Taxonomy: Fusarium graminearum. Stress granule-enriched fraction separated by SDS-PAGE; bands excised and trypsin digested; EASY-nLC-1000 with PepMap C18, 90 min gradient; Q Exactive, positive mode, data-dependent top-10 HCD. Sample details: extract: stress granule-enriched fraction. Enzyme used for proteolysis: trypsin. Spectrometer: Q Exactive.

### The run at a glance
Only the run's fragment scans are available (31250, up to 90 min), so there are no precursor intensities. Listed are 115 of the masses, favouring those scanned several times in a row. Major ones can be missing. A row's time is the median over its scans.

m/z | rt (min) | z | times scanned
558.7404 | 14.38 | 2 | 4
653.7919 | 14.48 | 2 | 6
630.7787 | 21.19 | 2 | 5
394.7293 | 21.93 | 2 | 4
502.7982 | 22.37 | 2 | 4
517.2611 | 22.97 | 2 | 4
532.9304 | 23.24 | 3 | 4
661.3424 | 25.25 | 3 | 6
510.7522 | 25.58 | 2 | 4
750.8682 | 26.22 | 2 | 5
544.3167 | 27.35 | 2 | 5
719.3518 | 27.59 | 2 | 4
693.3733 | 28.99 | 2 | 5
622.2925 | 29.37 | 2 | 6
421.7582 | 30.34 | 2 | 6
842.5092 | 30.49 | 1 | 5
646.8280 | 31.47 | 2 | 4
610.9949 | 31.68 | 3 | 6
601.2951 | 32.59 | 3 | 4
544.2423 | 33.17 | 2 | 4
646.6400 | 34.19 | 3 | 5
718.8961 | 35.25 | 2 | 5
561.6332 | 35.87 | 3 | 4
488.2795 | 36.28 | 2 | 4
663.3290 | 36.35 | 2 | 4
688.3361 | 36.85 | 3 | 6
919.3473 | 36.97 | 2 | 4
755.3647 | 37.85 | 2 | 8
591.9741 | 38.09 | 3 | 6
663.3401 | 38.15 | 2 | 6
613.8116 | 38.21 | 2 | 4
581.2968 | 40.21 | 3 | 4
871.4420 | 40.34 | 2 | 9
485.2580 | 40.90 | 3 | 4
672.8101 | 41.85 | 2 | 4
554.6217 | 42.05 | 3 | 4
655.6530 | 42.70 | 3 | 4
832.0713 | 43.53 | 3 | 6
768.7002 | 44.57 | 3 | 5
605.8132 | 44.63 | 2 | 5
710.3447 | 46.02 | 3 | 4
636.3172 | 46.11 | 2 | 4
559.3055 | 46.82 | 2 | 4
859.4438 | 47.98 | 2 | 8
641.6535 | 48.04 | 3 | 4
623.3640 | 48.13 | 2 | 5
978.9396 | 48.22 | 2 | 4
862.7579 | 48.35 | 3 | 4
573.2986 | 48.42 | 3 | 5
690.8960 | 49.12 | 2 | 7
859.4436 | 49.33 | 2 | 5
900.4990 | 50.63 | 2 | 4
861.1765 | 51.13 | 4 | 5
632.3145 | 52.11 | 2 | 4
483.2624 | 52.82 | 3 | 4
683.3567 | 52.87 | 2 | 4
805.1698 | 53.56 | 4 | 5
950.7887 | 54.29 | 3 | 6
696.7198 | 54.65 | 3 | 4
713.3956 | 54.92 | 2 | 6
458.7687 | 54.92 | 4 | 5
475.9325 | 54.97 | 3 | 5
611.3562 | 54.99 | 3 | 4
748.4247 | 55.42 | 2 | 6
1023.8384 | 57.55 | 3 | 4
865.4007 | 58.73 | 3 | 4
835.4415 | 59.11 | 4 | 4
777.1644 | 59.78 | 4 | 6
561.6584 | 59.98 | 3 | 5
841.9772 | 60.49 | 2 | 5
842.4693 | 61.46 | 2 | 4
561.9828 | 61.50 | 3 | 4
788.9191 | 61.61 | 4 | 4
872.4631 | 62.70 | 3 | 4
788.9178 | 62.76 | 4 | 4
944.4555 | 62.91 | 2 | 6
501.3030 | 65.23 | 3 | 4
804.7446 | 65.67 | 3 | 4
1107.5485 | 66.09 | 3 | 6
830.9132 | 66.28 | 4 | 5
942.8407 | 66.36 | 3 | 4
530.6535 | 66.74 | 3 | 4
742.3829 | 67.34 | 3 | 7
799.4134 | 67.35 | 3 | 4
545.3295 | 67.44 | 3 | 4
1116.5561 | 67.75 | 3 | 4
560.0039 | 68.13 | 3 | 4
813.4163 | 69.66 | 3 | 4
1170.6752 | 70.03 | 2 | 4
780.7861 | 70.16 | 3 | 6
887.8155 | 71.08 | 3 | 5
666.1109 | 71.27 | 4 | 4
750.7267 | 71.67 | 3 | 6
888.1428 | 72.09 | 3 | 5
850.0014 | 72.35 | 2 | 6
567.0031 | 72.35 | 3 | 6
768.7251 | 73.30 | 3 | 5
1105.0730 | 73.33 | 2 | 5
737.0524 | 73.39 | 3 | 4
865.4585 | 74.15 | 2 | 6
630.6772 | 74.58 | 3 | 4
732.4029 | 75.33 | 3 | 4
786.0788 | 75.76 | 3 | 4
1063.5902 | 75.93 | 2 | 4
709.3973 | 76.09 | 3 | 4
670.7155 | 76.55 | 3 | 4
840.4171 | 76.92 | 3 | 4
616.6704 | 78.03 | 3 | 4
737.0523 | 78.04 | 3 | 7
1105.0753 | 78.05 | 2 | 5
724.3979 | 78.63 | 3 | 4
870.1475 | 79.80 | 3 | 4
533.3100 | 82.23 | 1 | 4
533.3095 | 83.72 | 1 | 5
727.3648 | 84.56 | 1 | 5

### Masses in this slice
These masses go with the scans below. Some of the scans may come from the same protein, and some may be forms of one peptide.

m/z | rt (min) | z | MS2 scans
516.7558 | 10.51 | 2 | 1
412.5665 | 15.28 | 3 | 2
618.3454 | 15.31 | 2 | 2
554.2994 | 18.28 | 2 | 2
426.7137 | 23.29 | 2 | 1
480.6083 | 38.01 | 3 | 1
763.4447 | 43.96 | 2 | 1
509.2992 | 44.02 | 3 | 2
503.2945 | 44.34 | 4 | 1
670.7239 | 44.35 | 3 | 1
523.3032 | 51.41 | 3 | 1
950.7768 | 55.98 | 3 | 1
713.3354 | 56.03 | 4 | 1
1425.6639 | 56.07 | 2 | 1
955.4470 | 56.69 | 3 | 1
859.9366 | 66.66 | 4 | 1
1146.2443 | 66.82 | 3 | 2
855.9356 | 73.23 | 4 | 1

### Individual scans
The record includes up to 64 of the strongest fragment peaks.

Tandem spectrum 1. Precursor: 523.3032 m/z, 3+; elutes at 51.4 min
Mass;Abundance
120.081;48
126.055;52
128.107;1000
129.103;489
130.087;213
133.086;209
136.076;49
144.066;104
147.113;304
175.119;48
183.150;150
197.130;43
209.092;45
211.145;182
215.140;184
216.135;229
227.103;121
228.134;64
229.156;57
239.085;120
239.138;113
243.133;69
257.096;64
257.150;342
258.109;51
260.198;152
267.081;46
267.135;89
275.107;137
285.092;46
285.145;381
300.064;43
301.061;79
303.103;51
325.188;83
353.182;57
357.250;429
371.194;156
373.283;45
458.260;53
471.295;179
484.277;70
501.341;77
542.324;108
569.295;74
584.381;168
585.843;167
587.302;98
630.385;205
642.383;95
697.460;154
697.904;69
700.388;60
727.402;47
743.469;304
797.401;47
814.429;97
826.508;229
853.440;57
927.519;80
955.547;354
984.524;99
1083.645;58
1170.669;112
First choice: [Acetyl]-LEISKEELLNPIK
Assignment confidence: 0.80
Fragment ions: 128.107 a1, 129.103 y1-H2O, 130.087 y1-NH3, 147.113 y1, 183.150 internal PI-CO, 211.145 internal PI, 215.140 internal EI-CO, 216.135 internal SK, 228.134 internal LN, 243.133 internal EI, 257.150 a2, 260.198 y2, 267.135 b2-H2O, 285.145 b2, 325.188 internal LNP, 357.250 y3, 458.260 internal EISK, 471.295 y4, 542.324 y9 2+, 584.381 y5, 585.843 y10 2+, 642.383 y11 2+, 697.460 y6, 697.904 y12-H2O 2+, 826.508 y7, 853.440 b7-H2O, 955.547 y8, 984.524 b8, 1083.645 y9, 1170.669 y10

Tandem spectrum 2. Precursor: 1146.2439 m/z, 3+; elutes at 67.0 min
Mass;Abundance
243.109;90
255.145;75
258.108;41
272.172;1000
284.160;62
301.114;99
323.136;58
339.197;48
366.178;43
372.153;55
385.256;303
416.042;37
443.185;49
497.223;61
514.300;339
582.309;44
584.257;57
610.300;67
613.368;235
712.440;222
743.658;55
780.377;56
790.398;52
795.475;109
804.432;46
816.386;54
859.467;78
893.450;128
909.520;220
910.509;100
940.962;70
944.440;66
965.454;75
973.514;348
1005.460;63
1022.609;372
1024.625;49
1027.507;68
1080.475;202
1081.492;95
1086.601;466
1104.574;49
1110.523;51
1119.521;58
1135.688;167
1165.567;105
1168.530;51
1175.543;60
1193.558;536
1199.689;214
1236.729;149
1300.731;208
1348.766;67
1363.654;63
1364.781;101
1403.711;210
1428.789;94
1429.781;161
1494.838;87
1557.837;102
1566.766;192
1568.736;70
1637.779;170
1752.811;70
First choice: DGQPVSPFHDIPLYANQEQTILNM[Oxidation]VVEIPR
Assignment confidence: 0.99
Fragment ions: 243.109 internal NQ, 255.145 y2-NH3, 258.108 internal QE, 272.172 y2, 284.160 internal PVS, 301.114 b3, 366.178 internal HDI, 372.153 internal NQE, 385.256 y3, 514.300 y4, 610.300 internal PFHDI, 613.368 y5, 712.440 y6, 795.475 y7-CH4SO, 859.467 y7, 909.520 y8-CH4SO, 965.454 b9, 973.514 y8, 1080.475 b10, 1086.601 y9, 1110.523 b20-H2O 2+, 1119.521 b20 2+, 1135.688 y10-CH4SO, 1165.567 a11, 1175.543 b11-H2O, 1193.558 b11, 1199.689 y10, 1236.729 y11-CH4SO, 1300.731 y11, 1403.711 b13, 1428.789 y12, 1429.781 y12 iso1, 1557.837 y13, 1566.766 b14, 1637.779 b15

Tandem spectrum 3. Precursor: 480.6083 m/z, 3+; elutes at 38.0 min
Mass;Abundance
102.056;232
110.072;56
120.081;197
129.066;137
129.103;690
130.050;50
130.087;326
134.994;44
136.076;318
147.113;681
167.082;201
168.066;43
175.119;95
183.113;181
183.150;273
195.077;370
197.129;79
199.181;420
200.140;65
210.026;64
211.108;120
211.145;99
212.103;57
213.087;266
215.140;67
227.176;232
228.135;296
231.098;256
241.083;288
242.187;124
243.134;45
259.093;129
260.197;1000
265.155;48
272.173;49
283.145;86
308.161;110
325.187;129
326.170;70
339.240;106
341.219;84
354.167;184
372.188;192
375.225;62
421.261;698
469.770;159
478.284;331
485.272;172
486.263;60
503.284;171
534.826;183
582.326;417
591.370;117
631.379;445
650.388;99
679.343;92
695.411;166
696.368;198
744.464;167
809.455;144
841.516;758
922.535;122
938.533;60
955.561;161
First choice: EELLNPIKQDIK
Assignment confidence: 0.99
Fragment ions: 102.056 a1, 129.103 y1-H2O, 130.087 y1-NH3, 147.113 y1, 183.150 internal PI-CO, 199.181 internal LL-CO, 200.140 internal LN-CO, 211.145 internal PI, 212.103 internal NP, 215.140 internal EL-CO, 227.176 internal LL, 228.135 internal LN, 231.098 a2, 241.083 b2-H2O, 242.187 y2-H2O, 243.134 internal EL, 259.093 b2, 260.197 y2, 325.187 internal LNP, 339.240 internal PIK, 341.219 internal LLN, 354.167 b3-H2O, 372.188 internal KQD, 375.225 y3, 421.261 y7 2+, 469.770 y8-NH3 2+, 478.284 y8 2+, 485.272 y4-H2O, 486.263 y4-NH3, 503.284 y4, 534.826 y9 2+, 582.326 internal PIKQD, 591.370 y10 2+, 631.379 y5, 695.411 internal PIKQDI, 744.464 y6, 841.516 y7, 938.533 y8-NH3, 955.561 y8

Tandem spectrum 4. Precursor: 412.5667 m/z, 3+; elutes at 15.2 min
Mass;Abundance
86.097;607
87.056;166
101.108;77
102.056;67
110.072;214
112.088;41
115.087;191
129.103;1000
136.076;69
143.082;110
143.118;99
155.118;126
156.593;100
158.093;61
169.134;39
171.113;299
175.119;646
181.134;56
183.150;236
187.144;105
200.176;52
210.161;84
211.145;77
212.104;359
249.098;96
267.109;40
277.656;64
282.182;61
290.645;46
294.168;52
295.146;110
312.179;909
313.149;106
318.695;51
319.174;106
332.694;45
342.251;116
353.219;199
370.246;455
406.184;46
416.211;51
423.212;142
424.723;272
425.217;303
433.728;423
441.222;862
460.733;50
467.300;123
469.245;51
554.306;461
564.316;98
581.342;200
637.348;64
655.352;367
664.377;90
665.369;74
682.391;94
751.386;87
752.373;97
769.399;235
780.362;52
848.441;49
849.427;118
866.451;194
First choice: KVAAPNTLEHR
Assignment confidence: 0.99
Fragment ions: 86.097 Imm-L/I, 87.056 Imm-N, 101.108 a1, 102.056 Imm-E, 110.072 Imm-H, 112.088 Imm-R-NH3, 115.087 internal AA-CO, 143.082 internal AA, 143.118 internal VA-CO, 156.593 y2 2+, 158.093 y1-NH3, 171.113 internal VA, 175.119 y1, 200.176 a2, 210.161 b2-H2O, 211.145 b2-NH3, 212.104 internal PN, 249.098 internal EH-H2O, 267.109 internal EH, 277.656 y4 2+, 282.182 b3-NH3, 294.168 y2-H2O, 312.179 y2, 313.149 internal PNT, 319.174 y5-H2O 2+, 332.694 b7-H2O 2+, 342.251 a4, 353.219 b4-NH3, 370.246 b4, 423.212 y3-H2O, 424.723 y7-H2O 2+, 425.217 y7-NH3 2+, 433.728 y7 2+, 441.222 y3, 460.733 y8-NH3 2+, 467.300 b5, 469.245 y8 2+, 554.306 y4, 564.316 b6-NH3, 581.342 b6, 637.348 y5-H2O, 655.352 y5, 664.377 b7-H2O, 665.369 b7-NH3, 682.391 b7, 751.386 y6-H2O, 752.373 y6-NH3, 769.399 y6, 848.441 y7-H2O, 849.427 y7-NH3, 866.451 y7

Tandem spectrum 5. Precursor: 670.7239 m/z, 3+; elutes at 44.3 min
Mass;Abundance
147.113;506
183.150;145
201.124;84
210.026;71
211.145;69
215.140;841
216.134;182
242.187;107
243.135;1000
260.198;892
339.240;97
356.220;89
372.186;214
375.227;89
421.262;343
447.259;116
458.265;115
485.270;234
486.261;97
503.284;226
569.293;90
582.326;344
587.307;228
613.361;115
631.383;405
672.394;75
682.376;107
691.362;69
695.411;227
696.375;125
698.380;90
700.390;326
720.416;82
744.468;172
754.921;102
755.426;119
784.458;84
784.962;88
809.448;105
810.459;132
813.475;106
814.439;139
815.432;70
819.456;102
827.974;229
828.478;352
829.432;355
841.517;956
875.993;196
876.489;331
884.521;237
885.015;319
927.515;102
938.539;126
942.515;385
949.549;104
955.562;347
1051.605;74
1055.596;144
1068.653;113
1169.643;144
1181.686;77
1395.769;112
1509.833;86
Relative to scan 3, this peptide measures about 570.35 Da heavier. The peaks in common include that scan's y2, y3, y4, y5, y6, y7, y7 2+ and y8. Moved by the same mass: scan 3's b2 to 829.432 (b7 here).
First choice: LEISKEELLNPIKQDIK
Assignment confidence: 0.99
Fragment ions: 147.113 y1, 183.150 internal PI-CO, 201.124 internal IS, 211.145 internal PI, 215.140 a2, 216.134 internal SK, 242.187 y2-H2O, 243.135 b2, 260.198 y2, 339.240 internal PIK, 356.220 b3, 372.186 internal KQD, 375.227 y3, 421.262 y7 2+, 458.265 internal EISK, 485.270 y4-H2O, 486.261 y4-NH3, 503.284 y4, 582.326 internal PIKQD, 631.383 y5, 672.394 a6, 682.376 b6-H2O, 695.411 internal PIKQDI, 700.390 b6, 720.416 y12 2+, 744.468 y6, 784.458 y13 2+, 784.962 y13 2+ iso1, 819.456 y14-NH3 2+, 827.974 y14 2+, 828.478 y14 2+ iso1, 829.432 b7, 841.517 y7, 875.993 b15 2+, 876.489 b15 2+ iso1, 884.521 y15 2+, 885.015 y15 2+ iso1, 938.539 y8-NH3, 942.515 b8, 955.562 y8, 1055.596 b9, 1068.653 y9, 1169.643 b10

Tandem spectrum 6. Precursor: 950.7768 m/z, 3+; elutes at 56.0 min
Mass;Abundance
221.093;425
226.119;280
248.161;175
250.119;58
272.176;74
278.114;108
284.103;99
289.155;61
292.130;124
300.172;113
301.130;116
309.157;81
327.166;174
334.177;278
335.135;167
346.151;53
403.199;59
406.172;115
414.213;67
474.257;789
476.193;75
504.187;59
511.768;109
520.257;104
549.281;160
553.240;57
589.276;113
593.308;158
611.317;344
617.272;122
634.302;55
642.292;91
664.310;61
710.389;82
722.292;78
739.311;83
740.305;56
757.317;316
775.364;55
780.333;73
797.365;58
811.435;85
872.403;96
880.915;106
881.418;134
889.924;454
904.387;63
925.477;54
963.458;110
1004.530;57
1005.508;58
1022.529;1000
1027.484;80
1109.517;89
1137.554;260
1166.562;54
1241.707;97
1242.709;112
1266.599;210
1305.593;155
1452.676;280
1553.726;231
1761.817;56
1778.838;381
First choice: GYLWNYGAFPQTWEDPNTVHPETK
Assignment confidence: 0.99
Fragment ions: 221.093 b2, 226.119 internal PQ, 248.161 y2, 250.119 internal NY-CO, 272.176 internal LW-CO, 278.114 internal NY, 292.130 internal YGA, 300.172 internal LW, 301.130 internal WN, 309.157 internal PQT-H2O, 327.166 internal PQT, 334.177 b3, 335.135 internal NYG, 406.172 internal NYGA, 414.213 internal LWN, 474.257 y4, 511.768 y9 2+, 520.257 b4, 549.281 internal PNTVH, 593.308 y5-H2O, 611.317 y5, 617.272 b5-NH3, 634.302 b5, 642.292 internal PQTWE, 710.389 y6, 757.317 internal PQTWED, 780.333 b6-NH3, 797.365 b6, 811.435 y7, 880.915 y15-H2O 2+, 881.418 y15-NH3 2+, 889.924 y15 2+, 925.477 y8, 963.458 y16 2+, 1005.508 y9-NH3, 1022.529 y9, 1027.484 y18 2+, 1137.554 y10, 1266.599 y11, 1452.676 y12, 1553.726 y13, 1761.817 y15-NH3, 1778.838 y15

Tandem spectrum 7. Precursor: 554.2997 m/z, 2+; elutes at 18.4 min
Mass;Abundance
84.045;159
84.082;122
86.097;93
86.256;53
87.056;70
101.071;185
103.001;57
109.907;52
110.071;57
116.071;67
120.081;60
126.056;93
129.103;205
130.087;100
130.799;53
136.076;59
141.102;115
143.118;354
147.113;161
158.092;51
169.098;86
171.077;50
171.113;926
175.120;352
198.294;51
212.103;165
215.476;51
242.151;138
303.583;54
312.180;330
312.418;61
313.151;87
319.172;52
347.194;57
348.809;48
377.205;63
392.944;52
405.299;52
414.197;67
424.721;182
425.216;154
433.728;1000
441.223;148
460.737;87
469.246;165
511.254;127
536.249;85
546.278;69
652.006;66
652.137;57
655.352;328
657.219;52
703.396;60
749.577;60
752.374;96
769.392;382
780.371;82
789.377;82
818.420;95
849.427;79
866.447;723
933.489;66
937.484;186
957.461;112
Against scan 4, this peptide measures about 128.09 Da lighter. Recurring here: scan 4's y1, y2, y3, y5, y6, y7, y7 2+ and y8 2+. Shifted by that mass: that scan's b4 to 242.151 (b3 here).
First choice: VAAPNTLEHR
Assignment confidence: 0.99
Fragment ions: 84.045 Imm-E-H2O, 86.097 Imm-L/I, 87.056 Imm-N, 110.071 Imm-H, 141.102 internal AP-CO, 143.118 a2, 158.092 y1-NH3, 169.098 internal AP, 171.113 b2, 175.120 y1, 212.103 internal PN, 242.151 b3, 312.180 y2, 313.151 internal PNT, 319.172 y5-H2O 2+, 424.721 y7-H2O 2+, 425.216 y7-NH3 2+, 433.728 y7 2+, 441.223 y3, 460.737 y8-NH3 2+, 469.246 y8 2+, 655.352 y5, 752.374 y6-NH3, 769.392 y6, 849.427 y7-NH3, 866.447 y7, 933.489 b9, 937.484 y8
Looks chimeric with: TSQPPPPPAGANEAAEK/3 at m/z 554.61, with 147.113 y1, 347.194 y3, 414.197 b4, 511.254 b5, 789.377 y8, 957.461 y10

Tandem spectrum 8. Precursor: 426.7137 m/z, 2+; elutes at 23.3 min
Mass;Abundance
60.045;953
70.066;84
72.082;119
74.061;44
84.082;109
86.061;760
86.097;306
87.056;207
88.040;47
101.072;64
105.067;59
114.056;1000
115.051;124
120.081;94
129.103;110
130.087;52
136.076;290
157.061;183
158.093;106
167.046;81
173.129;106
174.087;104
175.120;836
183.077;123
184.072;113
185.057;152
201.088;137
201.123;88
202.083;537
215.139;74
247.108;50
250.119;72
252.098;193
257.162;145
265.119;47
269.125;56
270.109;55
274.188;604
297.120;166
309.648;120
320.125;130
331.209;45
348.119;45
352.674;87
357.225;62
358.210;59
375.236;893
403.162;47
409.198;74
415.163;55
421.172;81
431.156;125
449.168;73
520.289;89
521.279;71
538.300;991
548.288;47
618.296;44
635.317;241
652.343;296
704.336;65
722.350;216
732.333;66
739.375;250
First choice: [Acetyl]-ASNYTVR
Assignment confidence: 0.99
Fragment ions: 60.045 Imm-S, 72.082 Imm-V, 74.061 Imm-T, 86.061 a1, 87.056 Imm-N, 114.056 b1, 136.076 Imm-Y, 158.093 y1-NH3, 173.129 internal TV-CO, 174.087 internal SN-CO, 175.120 y1, 183.077 b2-H2O, 184.072 internal SN-H2O, 201.088 b2, 201.123 internal TV, 202.083 internal SN, 247.108 internal YT-H2O, 257.162 y2-NH3, 265.119 internal YT, 274.188 y2, 297.120 b3-H2O, 357.225 y3-H2O, 358.210 y3-NH3, 375.236 y3, 520.289 y4-H2O, 521.279 y4-NH3, 538.300 y4, 635.317 y5-NH3, 652.343 y5, 722.350 y6-NH3, 739.375 y6

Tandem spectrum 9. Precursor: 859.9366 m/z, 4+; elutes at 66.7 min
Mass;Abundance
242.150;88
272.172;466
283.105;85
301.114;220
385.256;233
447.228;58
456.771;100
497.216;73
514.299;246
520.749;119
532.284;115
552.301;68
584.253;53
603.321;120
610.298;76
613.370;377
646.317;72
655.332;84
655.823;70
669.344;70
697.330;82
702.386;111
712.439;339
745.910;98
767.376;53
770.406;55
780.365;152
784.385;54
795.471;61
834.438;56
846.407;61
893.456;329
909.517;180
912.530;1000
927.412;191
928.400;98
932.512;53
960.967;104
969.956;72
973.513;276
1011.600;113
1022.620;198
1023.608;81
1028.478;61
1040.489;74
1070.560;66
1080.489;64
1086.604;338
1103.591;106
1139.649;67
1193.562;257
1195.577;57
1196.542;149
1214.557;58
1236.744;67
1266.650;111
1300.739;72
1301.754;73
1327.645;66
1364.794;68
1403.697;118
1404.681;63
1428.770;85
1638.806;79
The same neutral mass as scan 2, at another charge and at about the same time. Shared peaks include scan 2's y2, y3, y4, y5, y6, y8, y9 and y11.
First choice: DGQPVSPFHDIPLYANQEQTILNM[Oxidation]VVEIPR
Assignment confidence: 0.90
Fragment ions: 272.172 y2, 283.105 b3-H2O, 301.114 b3, 385.256 y3, 497.216 internal PFHD, 514.299 y4, 610.298 internal PFHDI, 613.370 y5, 712.439 y6, 770.406 y13-H2O 2+, 795.471 y7-CH4SO, 834.438 y14-H2O 2+, 909.517 y8-CH4SO, 973.513 y8, 1086.604 y9, 1193.562 b11, 1300.739 y11, 1301.754 y11 iso1, 1364.794 y12-CH4SO, 1403.697 b13
Looks chimeric with: TPIQDQDELSSLLQVPLVAGSVNR/3 at m/z 860.46, with 532.284 y5, 603.321 y6, 702.386 y7, 912.530 y9, 927.412 b8, 1011.600 y10, 1040.489 b9, 1139.649 y11, 1214.557 b11, 1327.645 b12

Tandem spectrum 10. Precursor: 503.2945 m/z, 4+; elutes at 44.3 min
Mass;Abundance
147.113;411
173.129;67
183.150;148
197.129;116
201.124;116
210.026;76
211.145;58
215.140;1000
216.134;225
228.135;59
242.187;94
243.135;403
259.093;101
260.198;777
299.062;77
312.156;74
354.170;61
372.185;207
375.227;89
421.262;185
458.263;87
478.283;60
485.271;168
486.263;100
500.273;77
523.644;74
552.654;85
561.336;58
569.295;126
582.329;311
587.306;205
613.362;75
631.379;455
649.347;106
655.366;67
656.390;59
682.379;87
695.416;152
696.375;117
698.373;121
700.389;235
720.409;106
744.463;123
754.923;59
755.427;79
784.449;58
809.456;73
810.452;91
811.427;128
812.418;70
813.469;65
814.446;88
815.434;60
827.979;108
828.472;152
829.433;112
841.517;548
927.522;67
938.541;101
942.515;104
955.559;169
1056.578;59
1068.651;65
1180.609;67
The same neutral mass as scan 5, at another charge and at about the same time. The peaks in common include that scan's y5, y6, y7, y7 2+, y8, y9, y12 2+ and y14 2+.
First choice: LEISKEELLNPIKQDIK
Assignment confidence: 0.99
Fragment ions: 147.113 y1, 173.129 internal IS-CO, 183.150 internal PI-CO, 201.124 internal IS, 211.145 internal PI, 215.140 a2, 216.134 internal SK, 228.135 internal LN, 242.187 y2-H2O, 243.135 b2, 259.093 internal EE, 260.198 y2, 375.227 y3, 421.262 y7 2+, 458.263 internal EISK, 478.283 y8 2+, 485.271 y4-H2O, 500.273 internal KEEL, 582.329 internal PIKQD, 631.379 y5, 682.379 b6-H2O, 700.389 b6, 720.409 y12 2+, 744.463 y6, 811.427 b7-H2O, 827.979 y14 2+, 829.433 b7, 841.517 y7, 938.541 y8-NH3, 942.515 b8, 955.559 y8, 1068.651 y9

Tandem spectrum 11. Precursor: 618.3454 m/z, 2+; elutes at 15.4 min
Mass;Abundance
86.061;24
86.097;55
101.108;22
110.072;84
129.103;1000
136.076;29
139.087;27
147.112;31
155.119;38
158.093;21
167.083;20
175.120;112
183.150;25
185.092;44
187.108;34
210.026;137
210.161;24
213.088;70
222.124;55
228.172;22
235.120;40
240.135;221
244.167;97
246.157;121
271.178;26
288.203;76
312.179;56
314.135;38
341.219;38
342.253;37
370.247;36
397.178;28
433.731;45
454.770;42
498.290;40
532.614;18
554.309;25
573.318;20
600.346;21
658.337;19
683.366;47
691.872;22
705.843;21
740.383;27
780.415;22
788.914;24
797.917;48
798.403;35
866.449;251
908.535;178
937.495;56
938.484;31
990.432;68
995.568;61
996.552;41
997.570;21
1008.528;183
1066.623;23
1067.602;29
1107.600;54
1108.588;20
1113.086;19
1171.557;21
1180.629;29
The same neutral mass as scan 4, in a different charge state and at about the same time. Shared peaks include scan 4's b4, y1, y2, y4, y7 and y7 2+.
First choice: KVAAPNTLEHR
Assignment confidence: 0.99
Fragment ions: 86.097 Imm-L/I, 101.108 a1, 110.072 Imm-H, 158.093 y1-NH3, 175.120 y1, 210.161 b2-H2O, 228.172 b2, 240.135 internal AAP, 312.179 y2, 342.253 a4, 370.247 b4, 433.731 y7 2+, 554.309 y4, 866.449 y7, 937.495 y8, 1008.528 y9, 1107.600 y10

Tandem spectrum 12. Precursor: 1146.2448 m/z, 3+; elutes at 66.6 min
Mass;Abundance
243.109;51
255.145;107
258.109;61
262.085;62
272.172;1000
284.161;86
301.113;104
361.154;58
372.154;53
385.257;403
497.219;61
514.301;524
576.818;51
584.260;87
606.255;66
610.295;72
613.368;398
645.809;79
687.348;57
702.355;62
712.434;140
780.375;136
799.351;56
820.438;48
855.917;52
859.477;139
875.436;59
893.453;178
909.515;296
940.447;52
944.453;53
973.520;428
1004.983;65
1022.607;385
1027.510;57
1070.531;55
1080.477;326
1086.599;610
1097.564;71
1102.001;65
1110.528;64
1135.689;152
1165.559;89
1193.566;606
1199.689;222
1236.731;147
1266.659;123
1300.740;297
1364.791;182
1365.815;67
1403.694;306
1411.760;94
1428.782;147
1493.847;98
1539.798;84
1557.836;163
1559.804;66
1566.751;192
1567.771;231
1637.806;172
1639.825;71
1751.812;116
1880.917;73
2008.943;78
Same precursor as scan 2 and at about the same time. Recurring here: that scan's y6, y7, y8, y9, y10, y11, y12 and y13.
First choice: DGQPVSPFHDIPLYANQEQTILNM[Oxidation]VVEIPR
Assignment confidence: 0.99
Fragment ions: 243.109 internal NQ, 255.145 y2-NH3, 258.109 internal QE, 262.085 internal NM[Oxidation], 272.172 y2, 284.161 internal PVS, 301.113 b3, 361.154 internal NM[Oxidation]V, 372.154 internal NQE, 385.257 y3, 497.219 internal PFHD, 514.301 y4, 584.260 b6, 613.368 y5, 645.809 b12 2+, 687.348 internal PLYANQ, 702.355 b13 2+, 712.434 y6, 859.477 y7, 909.515 y8-CH4SO, 940.447 b17 2+, 973.520 y8, 1004.983 b18 2+, 1022.607 y9-CH4SO, 1080.477 b10, 1086.599 y9, 1110.528 b20-H2O 2+, 1135.689 y10-CH4SO, 1165.559 a11, 1193.566 b11, 1199.689 y10, 1236.731 y11-CH4SO, 1300.740 y11, 1364.791 y12-CH4SO, 1403.694 b13, 1411.760 y12-NH3, 1428.782 y12, 1539.798 y13-H2O, 1557.836 y13, 1559.804 y27-H2O 2+, 1566.751 b14, 1637.806 b15, 1751.812 b16, 2008.943 b18

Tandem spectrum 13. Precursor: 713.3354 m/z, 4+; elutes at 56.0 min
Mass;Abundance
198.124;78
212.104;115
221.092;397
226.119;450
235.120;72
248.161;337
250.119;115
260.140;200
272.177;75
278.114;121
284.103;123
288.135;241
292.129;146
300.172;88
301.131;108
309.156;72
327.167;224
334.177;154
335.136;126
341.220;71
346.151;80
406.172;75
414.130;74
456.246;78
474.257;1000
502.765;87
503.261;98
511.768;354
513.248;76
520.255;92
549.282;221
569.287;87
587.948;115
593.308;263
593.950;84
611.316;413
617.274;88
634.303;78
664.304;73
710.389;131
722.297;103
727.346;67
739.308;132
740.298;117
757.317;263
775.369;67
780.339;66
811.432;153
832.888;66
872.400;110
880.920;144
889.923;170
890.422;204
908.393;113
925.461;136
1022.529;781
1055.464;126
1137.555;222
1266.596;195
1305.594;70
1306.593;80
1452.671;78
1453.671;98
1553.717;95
Same neutral mass as scan 6, in a different charge state and at about the same time. Shared peaks include scan 6's y7, y9, y9 2+, y10, y11, y12, y13 and y15 2+.
First choice: GYLWNYGAFPQTWEDPNTVHPETK
Assignment confidence: 0.99
Fragment ions: 198.124 internal PQ-CO, 212.104 internal PN, 221.092 b2, 226.119 internal PQ, 235.120 internal HP, 248.161 y2, 250.119 internal NY-CO, 260.140 internal TW-CO, 272.177 internal LW-CO, 278.114 internal NY, 288.135 internal TW, 292.129 internal YGA, 300.172 internal LW, 301.131 internal WN, 309.156 internal PQT-H2O, 327.167 internal PQT, 334.177 b3, 335.136 internal NYG, 406.172 internal NYGA, 456.246 y4-H2O, 474.257 y4, 502.765 y9-H2O 2+, 511.768 y9 2+, 513.248 internal PQTW, 520.255 b4, 549.282 internal PNTVH, 569.287 y10 2+, 593.308 y5-H2O, 611.316 y5, 617.274 b5-NH3, 634.303 b5, 710.389 y6, 757.317 internal PQTWED, 780.339 b6-NH3, 811.432 y7, 832.888 y14-NH3 2+, 880.920 y15-H2O 2+, 889.923 y15 2+, 890.422 y15 2+ iso1, 908.393 b8-NH3, 1022.529 y9, 1055.464 b9-NH3, 1137.555 y10, 1266.596 y11, 1452.671 y12, 1453.671 y12 iso1, 1553.717 y13

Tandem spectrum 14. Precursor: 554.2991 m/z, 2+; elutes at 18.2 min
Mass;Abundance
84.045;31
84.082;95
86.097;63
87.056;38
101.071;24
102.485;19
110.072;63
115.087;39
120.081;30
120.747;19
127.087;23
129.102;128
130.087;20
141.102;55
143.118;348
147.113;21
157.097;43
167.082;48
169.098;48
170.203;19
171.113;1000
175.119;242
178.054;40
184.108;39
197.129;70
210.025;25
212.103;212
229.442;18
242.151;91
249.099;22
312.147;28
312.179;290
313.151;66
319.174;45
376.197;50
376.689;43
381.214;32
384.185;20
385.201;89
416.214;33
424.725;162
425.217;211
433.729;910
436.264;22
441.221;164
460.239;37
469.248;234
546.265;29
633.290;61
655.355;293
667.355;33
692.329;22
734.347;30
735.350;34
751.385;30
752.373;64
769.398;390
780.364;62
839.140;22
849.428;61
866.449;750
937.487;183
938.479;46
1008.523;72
Same precursor as scan 7 and at about the same time. Shared peaks include scan 7's y2, y3, y5, y6, y7, y7 2+, y8 and y8 2+.
First choice: VAAPNTLEHR
Assignment confidence: 0.99
Fragment ions: 84.045 Imm-E-H2O, 86.097 Imm-L/I, 87.056 Imm-N, 110.072 Imm-H, 141.102 internal AP-CO, 143.118 a2, 169.098 internal AP, 171.113 b2, 175.119 y1, 184.108 internal PN-CO, 212.103 internal PN, 242.151 b3, 312.179 y2, 313.151 internal PNT, 319.174 y5-H2O 2+, 376.197 y6-H2O 2+, 376.689 y6-NH3 2+, 385.201 y6 2+, 424.725 y7-H2O 2+, 425.217 y7-NH3 2+, 433.729 y7 2+, 441.221 y3, 460.239 y8-H2O 2+, 469.248 y8 2+, 655.355 y5, 751.385 y6-H2O, 752.373 y6-NH3, 769.398 y6, 849.428 y7-NH3, 866.449 y7, 937.487 y8, 1008.523 y9

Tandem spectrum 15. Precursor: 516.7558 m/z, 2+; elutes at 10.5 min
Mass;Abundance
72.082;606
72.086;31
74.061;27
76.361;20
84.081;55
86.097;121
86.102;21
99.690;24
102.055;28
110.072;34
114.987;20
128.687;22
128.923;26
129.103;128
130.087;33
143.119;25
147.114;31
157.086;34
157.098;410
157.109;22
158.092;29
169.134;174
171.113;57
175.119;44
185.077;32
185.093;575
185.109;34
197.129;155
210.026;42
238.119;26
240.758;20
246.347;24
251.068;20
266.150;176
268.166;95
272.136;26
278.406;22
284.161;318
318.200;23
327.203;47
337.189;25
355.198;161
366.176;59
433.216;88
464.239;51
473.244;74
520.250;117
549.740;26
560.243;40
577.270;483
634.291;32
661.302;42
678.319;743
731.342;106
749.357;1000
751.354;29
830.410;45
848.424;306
First choice: SPVATGSGSGGR
Assignment confidence: 0.99
Fragment ions: 72.082 Imm-V, 74.061 Imm-T, 143.119 internal VA-CO, 157.098 a2, 157.109 y1-H2O, 158.092 y1-NH3, 169.134 internal PV-CO, 171.113 internal VA, 175.119 y1, 185.093 b2, 197.129 internal PV, 266.150 b3-H2O, 268.166 internal PVA, 272.136 y3-NH3, 284.161 b3, 327.203 a4, 337.189 b4-H2O, 355.198 b4, 366.176 y9-H2O 2+, 433.216 y5, 464.239 y11-H2O 2+, 473.244 y11 2+, 520.250 y6, 560.243 y7-NH3, 577.270 y7, 678.319 y8, 731.342 y9-H2O, 749.357 y9, 830.410 y10-H2O, 848.424 y10

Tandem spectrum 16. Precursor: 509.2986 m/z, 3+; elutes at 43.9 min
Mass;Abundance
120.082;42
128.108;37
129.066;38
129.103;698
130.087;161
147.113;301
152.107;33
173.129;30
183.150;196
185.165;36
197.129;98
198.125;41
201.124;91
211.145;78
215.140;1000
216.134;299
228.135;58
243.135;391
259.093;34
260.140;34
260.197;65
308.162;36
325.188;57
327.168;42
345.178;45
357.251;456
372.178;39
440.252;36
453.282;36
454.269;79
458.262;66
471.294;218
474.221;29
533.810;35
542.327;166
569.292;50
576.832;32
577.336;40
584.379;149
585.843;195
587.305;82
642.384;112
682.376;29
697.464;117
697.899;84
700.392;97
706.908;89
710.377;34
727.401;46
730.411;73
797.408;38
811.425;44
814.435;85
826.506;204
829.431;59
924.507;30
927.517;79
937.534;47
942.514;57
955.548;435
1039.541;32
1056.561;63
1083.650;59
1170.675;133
Against scan 10, this peptide measures about 484.27 Da lighter. Shared peaks include scan 10's b2, b6, b7, b8, y1 and y2. Moved by the same mass, divided by the ion's charge: scan 10's y7 to 357.251 (y3 here), y8 to 471.294 (y4 here), y9 to 584.379 (y5 here), y14 2+ to 585.843 (y10 2+ here).
First choice: LEISKEELLNPIK
Assignment confidence: 0.99
Fragment ions: 129.103 y1-H2O, 130.087 y1-NH3, 147.113 y1, 173.129 internal IS-CO, 183.150 internal PI-CO, 198.125 internal SK-H2O, 201.124 internal IS, 211.145 internal PI, 215.140 a2, 216.134 internal SK, 228.135 internal LN, 243.135 b2, 259.093 internal EE, 260.197 y2, 325.188 internal LNP, 327.168 internal SKE-H2O, 345.178 internal SKE, 357.251 y3, 372.178 internal EEL, 453.282 y4-H2O, 454.269 y4-NH3, 458.262 internal EISK, 471.294 y4, 474.221 internal SKEE, 533.810 y9-NH3 2+, 542.327 y9 2+, 576.832 y10-H2O 2+, 577.336 y10-H2O 2+ iso1, 584.379 y5, 585.843 y10 2+, 642.384 y11 2+, 682.376 b6-H2O, 697.464 y6, 697.899 y12-H2O 2+, 700.392 b6, 706.908 y12 2+, 811.425 b7-H2O, 826.506 y7, 829.431 b7, 924.507 b8-H2O, 937.534 y8-H2O, 942.514 b8, 955.548 y8, 1083.650 y9, 1170.675 y10

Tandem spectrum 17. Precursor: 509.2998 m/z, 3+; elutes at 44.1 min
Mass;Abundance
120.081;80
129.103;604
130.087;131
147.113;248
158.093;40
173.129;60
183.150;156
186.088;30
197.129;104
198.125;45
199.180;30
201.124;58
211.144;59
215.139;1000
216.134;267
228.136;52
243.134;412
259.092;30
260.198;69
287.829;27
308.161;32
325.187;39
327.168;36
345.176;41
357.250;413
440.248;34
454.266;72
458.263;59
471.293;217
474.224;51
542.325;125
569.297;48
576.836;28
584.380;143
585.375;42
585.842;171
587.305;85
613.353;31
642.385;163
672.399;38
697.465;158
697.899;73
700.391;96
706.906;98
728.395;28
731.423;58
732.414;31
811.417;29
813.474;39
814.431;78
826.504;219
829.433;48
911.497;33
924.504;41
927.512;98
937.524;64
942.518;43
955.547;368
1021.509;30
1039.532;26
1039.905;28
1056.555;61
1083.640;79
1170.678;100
The same precursor as scan 16 and at about the same time. The peaks in common include scan 16's y7, y8, y9, y9 2+, y10, y10 2+, y11 2+ and y12 2+.
First choice: LEISKEELLNPIK
Assignment confidence: 0.99
Fragment ions: 129.103 y1-H2O, 130.087 y1-NH3, 147.113 y1, 173.129 internal IS-CO, 183.150 internal PI-CO, 198.125 internal SK-H2O, 201.124 internal IS, 211.144 internal PI, 215.139 a2, 216.134 internal SK, 228.136 internal LN, 243.134 b2, 259.092 internal EE, 260.198 y2, 325.187 internal LNP, 327.168 internal SKE-H2O, 345.176 internal SKE, 357.250 y3, 454.266 y4-NH3, 458.263 internal EISK, 471.293 y4, 474.224 internal SKEE, 542.325 y9 2+, 576.836 y10-H2O 2+, 584.380 y5, 585.842 y10 2+, 642.385 y11 2+, 672.399 a6, 697.465 y6, 697.899 y12-H2O 2+, 700.391 b6, 706.906 y12 2+, 811.417 b7-H2O, 826.504 y7, 829.433 b7, 924.504 b8-H2O, 942.518 b8, 955.547 y8, 1083.640 y9, 1170.678 y10

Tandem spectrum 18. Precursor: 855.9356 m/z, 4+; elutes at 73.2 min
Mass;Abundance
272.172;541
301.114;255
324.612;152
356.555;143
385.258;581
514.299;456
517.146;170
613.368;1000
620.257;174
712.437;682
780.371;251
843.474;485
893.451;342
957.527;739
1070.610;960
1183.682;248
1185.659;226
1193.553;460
Compared with scan 2, the neutral mass is about 16.00 Da lighter. The peaks in common include scan 2's b3, b11, y2, y3, y4, y5 and y6. Moved by the same mass: scan 2's y7 to 843.474, y8 to 957.527, y9 to 1070.610, y10 to 1183.682.
First choice: DGQPVSPFHDIPLYANQEQTILNMVVEIPR
Assignment confidence: 0.90
Fragment ions: 272.172 y2, 301.114 b3, 385.258 y3, 514.299 y4, 613.368 y5, 712.437 y6, 843.474 y7, 957.527 y8, 1070.610 y9, 1183.682 y10, 1193.553 b11

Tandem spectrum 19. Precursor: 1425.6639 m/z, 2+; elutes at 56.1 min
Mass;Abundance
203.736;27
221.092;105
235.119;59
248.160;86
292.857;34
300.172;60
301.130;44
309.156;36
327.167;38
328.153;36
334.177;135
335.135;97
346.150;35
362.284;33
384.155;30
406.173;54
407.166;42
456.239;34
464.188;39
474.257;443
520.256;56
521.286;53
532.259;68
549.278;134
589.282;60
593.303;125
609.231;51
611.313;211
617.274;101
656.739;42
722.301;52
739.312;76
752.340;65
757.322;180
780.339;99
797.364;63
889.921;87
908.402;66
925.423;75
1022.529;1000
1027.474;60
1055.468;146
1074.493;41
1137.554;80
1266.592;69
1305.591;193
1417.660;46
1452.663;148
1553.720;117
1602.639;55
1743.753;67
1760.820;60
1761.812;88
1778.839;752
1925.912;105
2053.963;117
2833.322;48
The same neutral mass as scan 13, at another charge and at about the same time. The peaks in common include scan 13's y4, y5, y9, y10, y11, y12, y13 and y15 2+.
First choice: GYLWNYGAFPQTWEDPNTVHPETK
Assignment confidence: 0.99
Fragment ions: 221.092 b2, 235.119 internal HP, 248.160 y2, 300.172 internal LW, 301.130 internal WN, 309.156 internal PQT-H2O, 327.167 internal PQT, 328.153 internal PET, 334.177 b3, 335.135 internal NYG, 406.173 internal NYGA, 456.239 y4-H2O, 474.257 y4, 520.256 b4, 549.278 internal PNTVH, 593.303 y5-H2O, 611.313 y5, 617.274 b5-NH3, 780.339 b6-NH3, 797.364 b6, 889.921 y15 2+, 908.402 b8-NH3, 925.423 b8, 1022.529 y9, 1027.474 y18 2+, 1055.468 b9-NH3, 1137.554 y10, 1266.592 y11, 1452.663 y12, 1553.720 y13, 1760.820 y15-H2O, 1761.812 y15-NH3, 1778.839 y15, 1925.912 y16, 2053.963 y18

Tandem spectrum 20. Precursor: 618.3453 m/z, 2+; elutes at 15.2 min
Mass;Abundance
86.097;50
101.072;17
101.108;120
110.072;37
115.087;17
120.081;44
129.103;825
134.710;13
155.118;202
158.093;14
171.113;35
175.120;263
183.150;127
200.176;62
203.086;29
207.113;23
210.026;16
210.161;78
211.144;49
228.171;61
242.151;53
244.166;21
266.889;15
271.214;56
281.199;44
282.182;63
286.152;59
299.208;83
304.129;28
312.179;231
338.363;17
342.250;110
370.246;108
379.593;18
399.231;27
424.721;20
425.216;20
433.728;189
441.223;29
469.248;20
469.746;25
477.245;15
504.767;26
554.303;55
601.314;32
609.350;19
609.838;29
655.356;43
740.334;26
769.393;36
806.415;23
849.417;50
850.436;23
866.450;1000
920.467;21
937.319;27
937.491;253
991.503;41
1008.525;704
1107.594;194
The same precursor as scan 11 and at about the same time. Shared peaks include scan 11's y1, y2, y4, y7, y7 2+, y8, y9 and y10.
First choice: KVAAPNTLEHR
Assignment confidence: 0.99
Fragment ions: 86.097 Imm-L/I, 101.108 a1, 110.072 Imm-H, 158.093 y1-NH3, 171.113 internal VA, 175.120 y1, 200.176 a2, 210.161 b2-H2O, 211.144 b2-NH3, 228.171 b2, 242.151 internal VAA, 271.214 a3, 281.199 b3-H2O, 282.182 b3-NH3, 299.208 b3, 312.179 y2, 342.250 a4, 370.246 b4, 424.721 y7-H2O 2+, 425.216 y7-NH3 2+, 433.728 y7 2+, 441.223 y3, 469.248 y8 2+, 504.767 y9 2+, 554.303 y4, 609.838 precursor-NH3 2+, 655.356 y5, 769.393 y6, 849.417 y7-NH3, 866.450 y7, 920.467 y8-NH3, 937.491 y8, 991.503 y9-NH3, 1008.525 y9, 1107.594 y10

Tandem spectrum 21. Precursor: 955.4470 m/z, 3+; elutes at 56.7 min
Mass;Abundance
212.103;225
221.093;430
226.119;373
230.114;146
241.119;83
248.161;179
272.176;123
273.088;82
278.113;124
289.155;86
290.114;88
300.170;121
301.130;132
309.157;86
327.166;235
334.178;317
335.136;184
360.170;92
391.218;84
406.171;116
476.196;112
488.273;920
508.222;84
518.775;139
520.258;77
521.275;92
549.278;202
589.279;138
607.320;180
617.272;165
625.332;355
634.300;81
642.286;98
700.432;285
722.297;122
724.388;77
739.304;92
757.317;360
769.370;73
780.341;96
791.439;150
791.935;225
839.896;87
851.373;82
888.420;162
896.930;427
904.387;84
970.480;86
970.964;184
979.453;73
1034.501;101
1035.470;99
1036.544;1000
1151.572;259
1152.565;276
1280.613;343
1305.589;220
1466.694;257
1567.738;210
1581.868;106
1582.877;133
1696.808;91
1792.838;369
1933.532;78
Against scan 19, this peptide measures about 14.01 Da heavier. The peaks in common include scan 19's b2, b3, b4 and y2. Shifted by that mass: that scan's y4 to 488.273, y5 to 625.332, y9 to 1036.544, y10 to 1151.572, y11 to 1280.613.
First choice: GYLWNYGAFPQTWEDPNTVHPE[Methyl]TK
Assignment confidence: 0.90
Fragment ions: 212.103 internal PN, 221.093 b2, 226.119 internal PQ, 230.114 internal QT, 241.119 internal PE[Methyl], 248.161 y2, 272.176 internal LW-CO, 278.113 internal NY, 300.170 internal LW, 301.130 internal WN, 309.157 internal PQT-H2O, 327.166 internal PQT, 334.178 b3, 335.136 internal NYG, 391.218 y3, 406.171 internal NYGA, 488.273 y4, 518.775 y9 2+, 520.258 b4, 549.278 internal PNTVH, 607.320 y5-H2O, 617.272 b5-NH3, 625.332 y5, 634.300 b5, 642.286 internal PQTWE, 757.317 internal PQTWED, 780.341 b6-NH3, 839.896 y14-NH3 2+, 888.420 y15-NH3 2+, 896.930 y15 2+, 1034.501 y18 2+, 1036.544 y9, 1151.572 y10, 1280.613 y11, 1466.694 y12, 1567.738 y13

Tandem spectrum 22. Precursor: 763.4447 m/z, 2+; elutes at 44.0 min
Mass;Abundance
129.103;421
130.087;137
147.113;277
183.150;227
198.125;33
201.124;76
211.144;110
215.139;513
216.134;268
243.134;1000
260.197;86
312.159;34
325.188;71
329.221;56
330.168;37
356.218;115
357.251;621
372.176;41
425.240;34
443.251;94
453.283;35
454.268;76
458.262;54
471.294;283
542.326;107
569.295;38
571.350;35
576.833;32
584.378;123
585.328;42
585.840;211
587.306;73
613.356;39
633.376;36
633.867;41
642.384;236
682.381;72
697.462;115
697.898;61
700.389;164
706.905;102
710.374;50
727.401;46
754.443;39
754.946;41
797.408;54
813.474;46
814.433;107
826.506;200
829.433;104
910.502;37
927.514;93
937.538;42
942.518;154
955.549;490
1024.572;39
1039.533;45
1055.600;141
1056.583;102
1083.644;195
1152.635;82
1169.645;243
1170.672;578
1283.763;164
Same neutral mass as scan 16, at another charge and at about the same time. Shared peaks include that scan's y7, y8, y9, y9 2+, y10, y10 2+, y11 2+ and y12 2+.
First choice: LEISKEELLNPIK
Assignment confidence: 0.99
Fragment ions: 129.103 y1-H2O, 130.087 y1-NH3, 147.113 y1, 183.150 internal PI-CO, 198.125 internal SK-H2O, 201.124 internal IS, 211.144 internal PI, 215.139 a2, 216.134 internal SK, 243.134 b2, 260.197 y2, 312.159 internal EIS-H2O, 325.188 internal LNP, 329.221 internal ISK, 330.168 internal EIS, 356.218 b3, 357.251 y3, 372.176 internal EEL, 425.240 b4-H2O, 443.251 b4, 453.283 y4-H2O, 454.268 y4-NH3, 458.262 internal EISK, 471.294 y4, 542.326 y9 2+, 571.350 b5, 576.833 y10-H2O 2+, 584.378 y5, 585.328 b10 2+, 585.840 y10 2+, 633.376 y11-H2O 2+, 633.867 y11-NH3 2+, 642.384 y11 2+, 682.381 b6-H2O, 697.462 y6, 697.898 y12-H2O 2+, 700.389 b6, 706.905 y12 2+, 754.443 precursor-H2O 2+, 754.946 precursor-H2O 2+ iso1, 826.506 y7, 829.433 b7, 937.538 y8-H2O, 942.518 b8, 955.549 y8, 1055.600 b9, 1083.644 y9, 1169.645 b10, 1170.672 y10, 1283.763 y11

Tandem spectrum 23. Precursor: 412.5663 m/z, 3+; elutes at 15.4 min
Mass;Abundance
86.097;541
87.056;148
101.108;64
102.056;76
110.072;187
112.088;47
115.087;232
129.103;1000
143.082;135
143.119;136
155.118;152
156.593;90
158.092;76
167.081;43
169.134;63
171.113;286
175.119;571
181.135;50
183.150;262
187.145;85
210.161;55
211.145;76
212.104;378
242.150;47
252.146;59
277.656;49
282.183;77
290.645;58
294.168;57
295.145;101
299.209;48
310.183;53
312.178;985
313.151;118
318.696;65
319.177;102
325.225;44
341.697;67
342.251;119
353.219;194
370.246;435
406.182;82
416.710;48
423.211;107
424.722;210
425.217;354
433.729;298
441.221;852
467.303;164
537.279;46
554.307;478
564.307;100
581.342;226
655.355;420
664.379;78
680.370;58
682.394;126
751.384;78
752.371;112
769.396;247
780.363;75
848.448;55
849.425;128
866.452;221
Same neutral mass as scan 11, at another charge and at about the same time. Recurring here: scan 11's b4, y1, y2, y4, y7 and y7 2+.
First choice: KVAAPNTLEHR
Assignment confidence: 0.99
Fragment ions: 86.097 Imm-L/I, 87.056 Imm-N, 101.108 a1, 102.056 Imm-E, 110.072 Imm-H, 112.088 Imm-R-NH3, 115.087 internal AA-CO, 143.082 internal AA, 143.119 internal VA-CO, 156.593 y2 2+, 158.092 y1-NH3, 171.113 internal VA, 175.119 y1, 210.161 b2-H2O, 211.145 b2-NH3, 212.104 internal PN, 242.150 internal VAA, 277.656 y4 2+, 282.183 b3-NH3, 294.168 y2-H2O, 299.209 b3, 312.178 y2, 313.151 internal PNT, 319.177 y5-H2O 2+, 341.697 b7 2+, 342.251 a4, 353.219 b4-NH3, 370.246 b4, 423.211 y3-H2O, 424.722 y7-H2O 2+, 425.217 y7-NH3 2+, 433.729 y7 2+, 441.221 y3, 467.303 b5, 537.279 y4-NH3, 554.307 y4, 581.342 b6, 655.355 y5, 664.379 b7-H2O, 682.394 b7, 751.384 y6-H2O, 752.371 y6-NH3, 769.396 y6, 848.448 y7-H2O, 849.425 y7-NH3, 866.452 y7

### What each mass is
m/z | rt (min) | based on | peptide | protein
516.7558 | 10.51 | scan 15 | SPVATGSGSGGR | Inorganic pyrophosphatase (A0A1C3YI53)
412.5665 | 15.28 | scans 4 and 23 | KVAAPNTLEHR | Inorganic pyrophosphatase (A0A1C3YI53)
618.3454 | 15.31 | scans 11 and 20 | KVAAPNTLEHR | Inorganic pyrophosphatase (A0A1C3YI53)
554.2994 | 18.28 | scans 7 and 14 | VAAPNTLEHR | Inorganic pyrophosphatase (A0A1C3YI53)
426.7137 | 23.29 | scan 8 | [Acetyl]-ASNYTVR | Inorganic pyrophosphatase (A0A1C3YI53)
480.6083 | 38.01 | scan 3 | EELLNPIKQDIK | Inorganic pyrophosphatase (A0A1C3YI53)
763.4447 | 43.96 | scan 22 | LEISKEELLNPIK | Inorganic pyrophosphatase (A0A1C3YI53)
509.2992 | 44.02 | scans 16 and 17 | LEISKEELLNPIK | Inorganic pyrophosphatase (A0A1C3YI53)
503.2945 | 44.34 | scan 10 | LEISKEELLNPIKQDIK | Inorganic pyrophosphatase (A0A1C3YI53)
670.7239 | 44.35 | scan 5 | LEISKEELLNPIKQDIK | Inorganic pyrophosphatase (A0A1C3YI53)
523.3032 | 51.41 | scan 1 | [Acetyl]-LEISKEELLNPIK (uncertain) | Inorganic pyrophosphatase (A0A1C3YI53), if the peptide is right
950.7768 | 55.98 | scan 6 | GYLWNYGAFPQTWEDPNTVHPETK | Inorganic pyrophosphatase (A0A1C3YI53)
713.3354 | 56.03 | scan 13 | GYLWNYGAFPQTWEDPNTVHPETK | Inorganic pyrophosphatase (A0A1C3YI53)
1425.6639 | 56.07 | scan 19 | GYLWNYGAFPQTWEDPNTVHPETK | Inorganic pyrophosphatase (A0A1C3YI53)
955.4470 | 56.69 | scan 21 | GYLWNYGAFPQTWEDPNTVHPE[Methyl]TK | Inorganic pyrophosphatase (A0A1C3YI53)
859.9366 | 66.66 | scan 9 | DGQPVSPFHDIPLYANQEQTILNM[Oxidation]VVEIPR | Inorganic pyrophosphatase (A0A1C3YI53)
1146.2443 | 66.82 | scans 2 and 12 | DGQPVSPFHDIPLYANQEQTILNM[Oxidation]VVEIPR | Inorganic pyrophosphatase (A0A1C3YI53)
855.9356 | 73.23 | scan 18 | DGQPVSPFHDIPLYANQEQTILNMVVEIPR | Inorganic pyrophosphatase (A0A1C3YI53)

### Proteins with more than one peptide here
- Scans 2, 3, 4, 5, 6, 7, 8, 9, 10, 11, 12, 13, 14, 15, 16, 17, 18, 19, 20, 21, 22 and 23: 9 peptides of Inorganic pyrophosphatase (FGRAMPH1_01T01267, A0A1C3YI53, Gibberella zeae). These scans cover residues 48-59, 109-126, 132-161, 167-183 and 198-221 of its 397 residues. Scan 1 may belong here too.